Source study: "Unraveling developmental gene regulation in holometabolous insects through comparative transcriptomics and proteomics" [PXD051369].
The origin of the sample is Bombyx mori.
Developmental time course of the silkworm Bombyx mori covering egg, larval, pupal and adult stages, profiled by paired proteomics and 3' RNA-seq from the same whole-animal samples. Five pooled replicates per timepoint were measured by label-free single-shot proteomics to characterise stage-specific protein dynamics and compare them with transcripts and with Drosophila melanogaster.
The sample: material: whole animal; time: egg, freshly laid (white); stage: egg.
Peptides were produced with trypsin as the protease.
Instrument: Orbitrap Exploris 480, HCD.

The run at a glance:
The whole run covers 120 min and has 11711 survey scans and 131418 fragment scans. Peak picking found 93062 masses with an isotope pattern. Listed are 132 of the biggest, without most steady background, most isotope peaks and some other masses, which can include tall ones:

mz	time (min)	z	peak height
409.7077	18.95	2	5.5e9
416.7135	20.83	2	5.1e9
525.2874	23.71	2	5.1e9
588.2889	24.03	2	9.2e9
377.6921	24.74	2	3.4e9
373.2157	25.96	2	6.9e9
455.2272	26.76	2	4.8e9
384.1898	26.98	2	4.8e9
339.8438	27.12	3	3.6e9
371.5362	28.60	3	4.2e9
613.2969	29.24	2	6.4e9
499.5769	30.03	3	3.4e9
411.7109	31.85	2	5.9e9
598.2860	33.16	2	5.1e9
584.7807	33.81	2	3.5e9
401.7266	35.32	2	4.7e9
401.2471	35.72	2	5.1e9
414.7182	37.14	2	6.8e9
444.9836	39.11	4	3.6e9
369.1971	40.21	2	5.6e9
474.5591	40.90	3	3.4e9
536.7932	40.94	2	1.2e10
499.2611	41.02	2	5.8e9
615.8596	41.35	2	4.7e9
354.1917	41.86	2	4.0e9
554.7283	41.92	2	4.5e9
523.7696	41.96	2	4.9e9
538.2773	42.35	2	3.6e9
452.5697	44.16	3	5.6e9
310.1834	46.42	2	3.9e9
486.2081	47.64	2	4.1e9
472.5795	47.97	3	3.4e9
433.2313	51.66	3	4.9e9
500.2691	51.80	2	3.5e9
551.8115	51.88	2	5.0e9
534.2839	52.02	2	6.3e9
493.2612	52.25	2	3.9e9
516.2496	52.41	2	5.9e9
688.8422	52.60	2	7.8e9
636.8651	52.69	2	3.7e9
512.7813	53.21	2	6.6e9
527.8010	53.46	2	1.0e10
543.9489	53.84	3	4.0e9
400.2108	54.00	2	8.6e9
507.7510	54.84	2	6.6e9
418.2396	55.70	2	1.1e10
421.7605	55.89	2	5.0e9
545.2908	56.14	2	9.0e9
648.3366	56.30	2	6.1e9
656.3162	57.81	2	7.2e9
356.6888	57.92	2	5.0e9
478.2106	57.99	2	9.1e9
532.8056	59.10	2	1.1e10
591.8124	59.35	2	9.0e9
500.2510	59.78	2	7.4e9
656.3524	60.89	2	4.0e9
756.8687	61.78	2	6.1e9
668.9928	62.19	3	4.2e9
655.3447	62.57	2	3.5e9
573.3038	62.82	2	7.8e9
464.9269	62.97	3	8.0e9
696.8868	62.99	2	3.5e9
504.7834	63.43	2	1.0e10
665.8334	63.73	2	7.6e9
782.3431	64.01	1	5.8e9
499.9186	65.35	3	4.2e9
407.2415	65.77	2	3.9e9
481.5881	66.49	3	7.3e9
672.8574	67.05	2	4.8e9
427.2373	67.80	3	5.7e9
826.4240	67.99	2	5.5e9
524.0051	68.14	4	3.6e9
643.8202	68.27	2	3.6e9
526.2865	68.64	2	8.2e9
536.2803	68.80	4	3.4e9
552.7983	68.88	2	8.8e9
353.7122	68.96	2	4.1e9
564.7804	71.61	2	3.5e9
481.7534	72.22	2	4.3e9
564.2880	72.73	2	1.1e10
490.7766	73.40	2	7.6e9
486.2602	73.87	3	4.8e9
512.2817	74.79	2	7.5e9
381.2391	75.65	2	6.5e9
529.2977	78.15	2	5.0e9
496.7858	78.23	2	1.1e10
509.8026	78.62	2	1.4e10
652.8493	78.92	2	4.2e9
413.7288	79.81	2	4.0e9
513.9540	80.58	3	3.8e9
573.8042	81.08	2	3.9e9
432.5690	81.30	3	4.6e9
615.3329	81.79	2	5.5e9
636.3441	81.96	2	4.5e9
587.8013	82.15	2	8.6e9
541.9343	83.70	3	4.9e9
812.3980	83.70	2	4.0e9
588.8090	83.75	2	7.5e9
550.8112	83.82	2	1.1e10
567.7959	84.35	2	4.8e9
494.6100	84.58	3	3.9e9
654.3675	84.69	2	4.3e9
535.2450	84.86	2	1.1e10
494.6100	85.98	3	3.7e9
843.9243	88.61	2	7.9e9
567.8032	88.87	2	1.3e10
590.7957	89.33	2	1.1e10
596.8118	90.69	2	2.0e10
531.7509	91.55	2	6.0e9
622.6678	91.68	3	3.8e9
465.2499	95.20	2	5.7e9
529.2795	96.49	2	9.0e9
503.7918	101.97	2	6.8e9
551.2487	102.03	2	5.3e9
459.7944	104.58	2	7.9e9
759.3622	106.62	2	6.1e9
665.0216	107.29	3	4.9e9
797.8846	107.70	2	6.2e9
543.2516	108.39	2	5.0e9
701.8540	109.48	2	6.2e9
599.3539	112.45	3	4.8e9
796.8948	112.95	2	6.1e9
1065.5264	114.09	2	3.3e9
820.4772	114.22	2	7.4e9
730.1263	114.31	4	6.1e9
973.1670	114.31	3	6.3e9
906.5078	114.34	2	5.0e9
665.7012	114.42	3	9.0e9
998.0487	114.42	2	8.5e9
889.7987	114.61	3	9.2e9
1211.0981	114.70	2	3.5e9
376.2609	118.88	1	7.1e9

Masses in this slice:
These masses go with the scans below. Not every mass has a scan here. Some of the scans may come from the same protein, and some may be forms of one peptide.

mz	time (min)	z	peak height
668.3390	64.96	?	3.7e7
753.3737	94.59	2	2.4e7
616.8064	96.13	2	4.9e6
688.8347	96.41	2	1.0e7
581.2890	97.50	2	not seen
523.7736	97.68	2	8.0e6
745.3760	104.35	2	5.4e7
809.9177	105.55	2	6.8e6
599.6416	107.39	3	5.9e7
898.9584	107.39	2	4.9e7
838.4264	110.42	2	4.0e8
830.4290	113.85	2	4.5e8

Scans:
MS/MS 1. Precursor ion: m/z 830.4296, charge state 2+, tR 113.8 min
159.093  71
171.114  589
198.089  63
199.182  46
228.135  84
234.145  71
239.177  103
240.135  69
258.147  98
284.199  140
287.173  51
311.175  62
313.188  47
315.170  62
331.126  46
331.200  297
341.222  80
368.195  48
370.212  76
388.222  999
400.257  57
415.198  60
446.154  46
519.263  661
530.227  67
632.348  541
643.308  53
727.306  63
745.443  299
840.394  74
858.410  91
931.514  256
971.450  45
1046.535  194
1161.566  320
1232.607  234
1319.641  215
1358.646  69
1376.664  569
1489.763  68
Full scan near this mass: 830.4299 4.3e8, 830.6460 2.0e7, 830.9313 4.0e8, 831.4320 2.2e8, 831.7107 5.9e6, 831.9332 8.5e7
Fragment annotation:
mz,ion
234.145,y2 +SK
331.200,y3 +P
388.222,y4 +G
519.263,y5 +M
632.348,y6 +L
931.514,y8 +WL
1046.535,y9 +D
1161.566,y10 +D
1232.607,y11 +A
1319.641,y12 +S
1376.664,y13 +G
171.114,b2 +GL
284.199,b3 +L
341.222,b4 +G
313.188,y3-H2O
370.212,y4-H2O
1358.646,y13-H2O
240.135,int LGS-H2O
258.147,int LGS
331.126,int GSAD
415.198,int DWL
530.227,int DDWL
159.093,imm(W)
Proposed sequence: GLLGSADDWLLMGPSK
Confidence: very high, 99%
Protein: Egg-specific protein (693022, Q17219)

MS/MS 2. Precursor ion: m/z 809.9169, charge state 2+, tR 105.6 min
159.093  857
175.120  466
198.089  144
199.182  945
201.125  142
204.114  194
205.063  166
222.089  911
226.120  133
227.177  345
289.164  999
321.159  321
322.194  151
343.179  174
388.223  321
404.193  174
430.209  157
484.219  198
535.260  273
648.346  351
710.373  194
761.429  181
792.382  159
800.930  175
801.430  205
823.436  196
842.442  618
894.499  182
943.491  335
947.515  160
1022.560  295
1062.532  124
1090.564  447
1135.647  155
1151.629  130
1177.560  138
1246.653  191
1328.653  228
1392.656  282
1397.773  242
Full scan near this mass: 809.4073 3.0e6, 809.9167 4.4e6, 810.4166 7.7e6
Fragment annotation:
mz,ion
388.223,y4
535.260,y5 +M(ox)
648.346,y6 +L
761.429,y7 +L
947.515,y8 +W
1062.532,y9 +D
1177.560,y10 +D
1392.656,y13 +GSA
227.177,b2 +LL
1328.653,y13-CH4SO
199.182,a2
159.093,imm(W)
Proposed sequence: LLGSADDWLLM(ox)GPSK
Confidence: very high, 99%
Protein: Egg-specific protein (693022, Q17219)

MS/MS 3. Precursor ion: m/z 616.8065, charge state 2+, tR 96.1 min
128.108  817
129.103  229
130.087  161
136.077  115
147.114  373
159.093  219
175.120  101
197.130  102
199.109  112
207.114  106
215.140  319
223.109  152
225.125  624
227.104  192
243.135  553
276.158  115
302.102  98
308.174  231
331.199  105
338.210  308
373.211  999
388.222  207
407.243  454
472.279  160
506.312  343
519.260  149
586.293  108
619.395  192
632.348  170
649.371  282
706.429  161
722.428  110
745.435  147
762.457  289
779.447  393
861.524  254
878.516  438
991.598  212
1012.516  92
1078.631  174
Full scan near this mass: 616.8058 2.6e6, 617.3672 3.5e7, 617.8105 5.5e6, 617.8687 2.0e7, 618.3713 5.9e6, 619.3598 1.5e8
Compared with scan 1, the neutral mass is about 427.25 Da lighter. Recurring here: scan 1's y3, y4, y5 and y6.
Fragment annotation:
mz,ion
147.114,y1 +K
331.199,y3 +PS
388.222,y4 +G
519.260,y5 +M
632.348,y6 +L
745.435,y7 +L
302.102,b3 +ADD
129.103,y1-H2O
130.087,y1-NH3
159.093,imm(W)
Proposed sequence: ADDWLLMGPSK
Confidence: very high, 99%
Protein: Egg-specific protein (693022, Q17219)

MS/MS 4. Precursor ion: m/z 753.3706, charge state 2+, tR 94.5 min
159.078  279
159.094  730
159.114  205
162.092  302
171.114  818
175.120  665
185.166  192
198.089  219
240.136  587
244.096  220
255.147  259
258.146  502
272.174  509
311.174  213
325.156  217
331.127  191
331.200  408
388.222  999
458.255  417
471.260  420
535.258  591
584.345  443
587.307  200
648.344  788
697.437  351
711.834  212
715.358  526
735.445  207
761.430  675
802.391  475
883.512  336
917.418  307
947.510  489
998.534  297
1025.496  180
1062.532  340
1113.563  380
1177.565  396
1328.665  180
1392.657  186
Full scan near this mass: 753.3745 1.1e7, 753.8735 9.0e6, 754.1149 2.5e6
Against scan 2, this peptide measures about 113.09 Da lighter. Shared peaks include that scan's y4, y5, y6, y7, y8, y9, y10 and y13.
Fragment annotation:
mz,ion
331.200,y3 +PSK
388.222,y4 +G
535.258,y5 +M(ox)
648.344,y6 +L
761.430,y7 +L
947.510,y8 +W
1062.532,y9 +D
1177.565,y10 +D
1392.657,y13 +GSA
171.114,b2 +LG
258.146,b3 +S
471.260,y5-CH4SO
584.345,y6-CH4SO
883.512,y8-CH4SO
998.534,y9-CH4SO
1113.563,y10-CH4SO
1328.665,y13-CH4SO
240.136,b3-H2O
311.174,b4-H2O
159.078,int SA
331.127,int GSAD
159.094,imm(W)
Proposed sequence: LGSADDWLLM(ox)GPSK
Confidence: very high, 99%
Protein: Egg-specific protein (693022, Q17219)

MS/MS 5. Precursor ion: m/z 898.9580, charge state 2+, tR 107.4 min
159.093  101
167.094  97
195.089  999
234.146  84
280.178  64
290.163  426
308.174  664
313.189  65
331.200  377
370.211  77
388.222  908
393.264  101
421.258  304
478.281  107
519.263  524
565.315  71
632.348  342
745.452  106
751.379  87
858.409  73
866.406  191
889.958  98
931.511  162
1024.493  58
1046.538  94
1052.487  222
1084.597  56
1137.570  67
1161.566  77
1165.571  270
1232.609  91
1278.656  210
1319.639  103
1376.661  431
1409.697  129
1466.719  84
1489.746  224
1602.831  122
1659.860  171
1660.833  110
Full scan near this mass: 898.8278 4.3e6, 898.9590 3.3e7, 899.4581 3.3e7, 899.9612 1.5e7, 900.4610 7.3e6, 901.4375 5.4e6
Relative to scan 1, the neutral mass is about 137.06 Da heavier. The peaks in common include that scan's y5, y6, y8, y9, y10, y11, y12 and y13. Shifted by that mass: scan 1's b2 to 308.174 (b3 here), b3 to 421.258 (b4 here), b4 to 478.281 (b5 here).
Fragment annotation:
mz,ion
234.146,y2 +SK
331.200,y3 +P
388.222,y4 +G
519.263,y5 +M
632.348,y6 +L
931.511,y8 +WL
1046.538,y9 +D
1161.566,y10 +D
1232.609,y11 +A
1319.639,y12 +S
1376.661,y13 +G
1489.746,y14 +L
1602.831,y15 +L
1659.860,y16 +G
195.089,b2 +HG
308.174,b3 +L
421.258,b4 +L
478.281,b5 +G
565.315,b6 +S
751.379,b8 +AD
866.406,b9 +D
1052.487,b10 +W
1165.571,b11 +L
1278.656,b12 +L
1409.697,b13 +M
1466.719,b14 +G
313.189,y3-H2O
370.211,y4-H2O
290.163,b3-H2O
167.094,a2
280.178,a3
393.264,a4
1024.493,a10
1137.570,a11
889.958,prec-H2O 2+
159.093,imm(W)
Proposed sequence: HGLLGSADDWLLMGPSK
Confidence: very high, 99%
Protein: Egg-specific protein (693022, Q17219)

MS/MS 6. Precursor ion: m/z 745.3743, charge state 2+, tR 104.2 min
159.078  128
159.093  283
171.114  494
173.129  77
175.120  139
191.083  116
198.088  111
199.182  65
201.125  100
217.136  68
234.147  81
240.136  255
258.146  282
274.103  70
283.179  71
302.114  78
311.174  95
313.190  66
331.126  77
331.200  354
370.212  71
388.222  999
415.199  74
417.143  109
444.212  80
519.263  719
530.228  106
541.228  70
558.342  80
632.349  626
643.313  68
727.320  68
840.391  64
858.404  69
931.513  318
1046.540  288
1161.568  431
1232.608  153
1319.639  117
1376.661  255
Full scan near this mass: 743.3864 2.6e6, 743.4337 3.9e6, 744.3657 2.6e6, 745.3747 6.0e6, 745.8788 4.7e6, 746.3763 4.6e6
Compared with scan 4, this peptide measures about 15.99 Da lighter. Shared peaks include that scan's b2, b3, y3 and y4. Shifted by that mass: that scan's y5 to 519.263, y6 to 632.349, y8 to 931.513, y9 to 1046.540, y10 to 1161.568.
Fragment annotation:
mz,ion
234.147,y2 +SK
331.200,y3 +P
388.222,y4 +G
519.263,y5 +M
632.349,y6 +L
931.513,y8 +WL
1046.540,y9 +D
1161.568,y10 +D
1232.608,y11 +A
1319.639,y12 +S
1376.661,y13 +G
171.114,b2 +LG
258.146,b3 +S
444.212,b5 +AD
858.404,b8 +DWL
313.190,y3-H2O
370.212,y4-H2O
240.136,b3-H2O
311.174,b4-H2O
541.228,b6-H2O
840.391,b8-H2O
159.078,int SA
274.103,int SAD
302.114,int DW
331.126,int GSAD
415.199,int DWL
417.143,int DDW
530.228,int DDWL
159.093,imm(W)
Proposed sequence: LGSADDWLLMGPSK
Confidence: very high, 99%
Protein: Egg-specific protein (693022, Q17219)

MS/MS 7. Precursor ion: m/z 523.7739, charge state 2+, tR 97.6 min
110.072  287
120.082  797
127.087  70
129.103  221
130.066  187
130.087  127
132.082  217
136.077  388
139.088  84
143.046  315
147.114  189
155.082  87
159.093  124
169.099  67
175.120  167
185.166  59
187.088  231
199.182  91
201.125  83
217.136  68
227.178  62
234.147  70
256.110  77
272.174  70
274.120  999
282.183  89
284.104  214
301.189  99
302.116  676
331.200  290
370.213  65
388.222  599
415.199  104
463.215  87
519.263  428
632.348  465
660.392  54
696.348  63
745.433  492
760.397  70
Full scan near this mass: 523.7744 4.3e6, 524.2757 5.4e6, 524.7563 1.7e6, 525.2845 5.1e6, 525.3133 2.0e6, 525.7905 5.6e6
Relative to scan 3, the neutral mass is about 186.07 Da lighter. Shared peaks include scan 3's y1, y3, y4, y5, y6 and y7.
Fragment annotation:
mz,ion
147.114,y1 +K
234.147,y2 +S
331.200,y3 +P
388.222,y4 +G
519.263,y5 +M
632.348,y6 +L
745.433,y7 +L
302.116,b2 +DW
415.199,b3 +L
129.103,y1-H2O
130.087,y1-NH3
370.213,y4-H2O
284.104,b2-H2O
274.120,a2
127.087,int GP-CO
155.082,int GP
199.182,int LL-CO
227.178,int LL
159.093,imm(W)
Proposed sequence: DWLLMGPSK
Confidence: very high, 99%
Protein: Egg-specific protein (693022, Q17219)

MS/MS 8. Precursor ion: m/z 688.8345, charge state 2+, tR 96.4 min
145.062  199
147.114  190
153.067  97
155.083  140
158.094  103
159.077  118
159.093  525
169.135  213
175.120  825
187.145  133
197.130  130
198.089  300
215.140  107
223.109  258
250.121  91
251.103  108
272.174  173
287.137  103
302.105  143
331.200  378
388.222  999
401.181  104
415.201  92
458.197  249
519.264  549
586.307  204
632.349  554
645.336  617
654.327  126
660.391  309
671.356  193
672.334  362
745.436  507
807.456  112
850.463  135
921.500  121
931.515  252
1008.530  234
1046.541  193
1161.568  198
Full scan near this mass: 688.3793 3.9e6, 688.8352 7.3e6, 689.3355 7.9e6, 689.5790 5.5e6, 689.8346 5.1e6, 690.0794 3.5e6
Relative to scan 6, the neutral mass is about 113.08 Da lighter. Shared peaks include that scan's y3, y4, y5, y6, y8, y9 and y10. Shifted by that mass: that scan's b3 to 145.062 (b2 here).
Fragment annotation:
mz,ion
147.114,y1 +K
331.200,y3 +PS
388.222,y4 +G
519.264,y5 +M
632.349,y6 +L
745.436,y7 +L
931.515,y8 +W
1046.541,y9 +D
1161.568,y10 +D
145.062,b2 +GS
198.089,b3-H2O
155.083,int GP
159.077,int SA
415.201,int DWL
159.093,imm(W)
Proposed sequence: GSADDWLLMGPSK
Confidence: very high, 99%
Protein: Egg-specific protein (693022, Q17219)

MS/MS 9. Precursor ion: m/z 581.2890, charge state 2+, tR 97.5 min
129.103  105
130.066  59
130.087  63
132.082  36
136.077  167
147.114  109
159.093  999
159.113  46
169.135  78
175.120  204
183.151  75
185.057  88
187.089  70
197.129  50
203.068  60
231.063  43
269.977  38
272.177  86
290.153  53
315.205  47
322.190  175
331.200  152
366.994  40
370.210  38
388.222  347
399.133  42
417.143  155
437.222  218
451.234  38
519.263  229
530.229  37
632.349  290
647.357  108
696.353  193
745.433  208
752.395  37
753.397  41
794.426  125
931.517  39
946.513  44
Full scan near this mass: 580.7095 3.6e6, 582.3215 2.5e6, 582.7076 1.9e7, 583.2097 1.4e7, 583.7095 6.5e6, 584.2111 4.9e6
Relative to scan 3, the neutral mass is about 71.04 Da lighter. Recurring here: that scan's y1, y3, y4, y5, y6 and y7. Shifted by that mass: that scan's b3 to 231.063 (b2 here).
Fragment annotation:
mz,ion
147.114,y1 +K
331.200,y3 +PS
388.222,y4 +G
519.263,y5 +M
632.349,y6 +L
745.433,y7 +L
931.517,y8 +W
231.063,b2 +DD
417.143,b3 +W
530.229,b4 +L
129.103,y1-H2O
130.087,y1-NH3
370.210,y4-H2O
399.133,b3-H2O
203.068,a2
159.093,imm(W)
Proposed sequence: DDWLLMGPSK
Confidence: very high, 99%
Protein: Egg-specific protein (693022, Q17219)

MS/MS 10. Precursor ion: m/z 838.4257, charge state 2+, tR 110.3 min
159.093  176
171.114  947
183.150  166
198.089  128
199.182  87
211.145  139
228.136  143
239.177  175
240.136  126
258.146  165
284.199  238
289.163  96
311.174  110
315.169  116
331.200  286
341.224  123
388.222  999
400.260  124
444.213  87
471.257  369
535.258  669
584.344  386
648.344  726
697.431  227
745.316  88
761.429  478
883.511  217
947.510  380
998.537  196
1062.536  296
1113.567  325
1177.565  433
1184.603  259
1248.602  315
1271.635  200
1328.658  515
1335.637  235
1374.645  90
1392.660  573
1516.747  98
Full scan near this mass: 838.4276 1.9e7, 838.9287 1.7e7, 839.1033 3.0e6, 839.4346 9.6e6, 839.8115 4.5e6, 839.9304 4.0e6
Relative to scan 1, this peptide measures about 15.99 Da heavier. The peaks in common include that scan's b2, b3, b4, y3 and y4. Shifted by that mass: scan 1's y5 to 535.258, y6 to 648.344, y8 to 947.510, y9 to 1062.536, y10 to 1177.565.
Fragment annotation:
mz,ion
331.200,y3 +PSK
388.222,y4 +G
535.258,y5 +M(ox)
648.344,y6 +L
761.429,y7 +L
947.510,y8 +W
1062.536,y9 +D
1177.565,y10 +D
1248.602,y11 +A
1335.637,y12 +S
1392.660,y13 +G
171.114,b2 +GL
284.199,b3 +L
341.224,b4 +G
471.257,y5-CH4SO
584.344,y6-CH4SO
697.431,y7-CH4SO
883.511,y8-CH4SO
998.537,y9-CH4SO
1113.567,y10-CH4SO
1184.603,y11-CH4SO
1271.635,y12-CH4SO
1328.658,y13-CH4SO
1374.645,y13-H2O
240.136,int LGS-H2O
258.146,int LGS
159.093,imm(W)
Proposed sequence: GLLGSADDWLLM(ox)GPSK
Confidence: very high, 99%
Protein: Egg-specific protein (693022, Q17219)

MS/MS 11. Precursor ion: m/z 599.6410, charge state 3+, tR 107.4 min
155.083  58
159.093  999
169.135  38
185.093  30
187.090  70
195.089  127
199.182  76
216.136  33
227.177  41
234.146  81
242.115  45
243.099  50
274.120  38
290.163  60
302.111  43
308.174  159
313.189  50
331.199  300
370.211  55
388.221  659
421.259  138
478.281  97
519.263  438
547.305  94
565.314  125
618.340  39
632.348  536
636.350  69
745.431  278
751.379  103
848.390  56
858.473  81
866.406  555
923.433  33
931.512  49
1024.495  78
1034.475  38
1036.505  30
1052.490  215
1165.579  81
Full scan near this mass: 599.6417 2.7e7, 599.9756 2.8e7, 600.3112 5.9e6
The same neutral mass as scan 5, in a different charge state and at about the same time. Shared peaks include that scan's b10, b11, y2, y3, y4, y5, y6 and y8.
Fragment annotation:
mz,ion
234.146,y2 +SK
331.199,y3 +P
388.221,y4 +G
519.263,y5 +M
632.348,y6 +L
745.431,y7 +L
931.512,y8 +W
195.089,b2 +HG
308.174,b3 +L
421.259,b4 +L
478.281,b5 +G
565.314,b6 +S
636.350,b7 +A
751.379,b8 +D
866.406,b9 +D
1052.490,b10 +W
1165.579,b11 +L
216.136,y2-H2O
313.189,y3-H2O
370.211,y4-H2O
290.163,b3-H2O
547.305,b6-H2O
618.340,b7-H2O
848.390,b9-H2O
1034.475,b10-H2O
1024.495,a10
155.083,int GP
185.093,int PS
199.182,int LL-CO
227.177,int LL
242.115,int GPS
159.093,imm(W)
Proposed sequence: HGLLGSADDWLLMGPSK
Confidence: very high, 99%
Protein: Egg-specific protein (693022, Q17219)

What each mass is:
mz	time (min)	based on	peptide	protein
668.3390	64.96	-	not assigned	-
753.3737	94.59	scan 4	LGSADDWLLM(ox)GPSK	Egg-specific protein (Q17219)
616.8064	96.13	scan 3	ADDWLLMGPSK	Egg-specific protein (Q17219)
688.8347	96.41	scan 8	GSADDWLLMGPSK	Egg-specific protein (Q17219)
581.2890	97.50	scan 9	DDWLLMGPSK	Egg-specific protein (Q17219)
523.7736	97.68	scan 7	DWLLMGPSK	Egg-specific protein (Q17219)
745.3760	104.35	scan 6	LGSADDWLLMGPSK	Egg-specific protein (Q17219)
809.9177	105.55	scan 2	LLGSADDWLLM(ox)GPSK	Egg-specific protein (Q17219)
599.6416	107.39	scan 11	HGLLGSADDWLLMGPSK	Egg-specific protein (Q17219)
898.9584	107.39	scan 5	HGLLGSADDWLLMGPSK	Egg-specific protein (Q17219)
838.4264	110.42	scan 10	GLLGSADDWLLM(ox)GPSK	Egg-specific protein (Q17219)
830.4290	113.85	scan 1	GLLGSADDWLLMGPSK	Egg-specific protein (Q17219)

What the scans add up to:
- Scans 1, 2, 3, 4, 5, 6, 7, 8, 9, 10 and 11: 8 peptides of Egg-specific protein (693022, Q17219). These scans cover residues 240-256 of its 559 residues.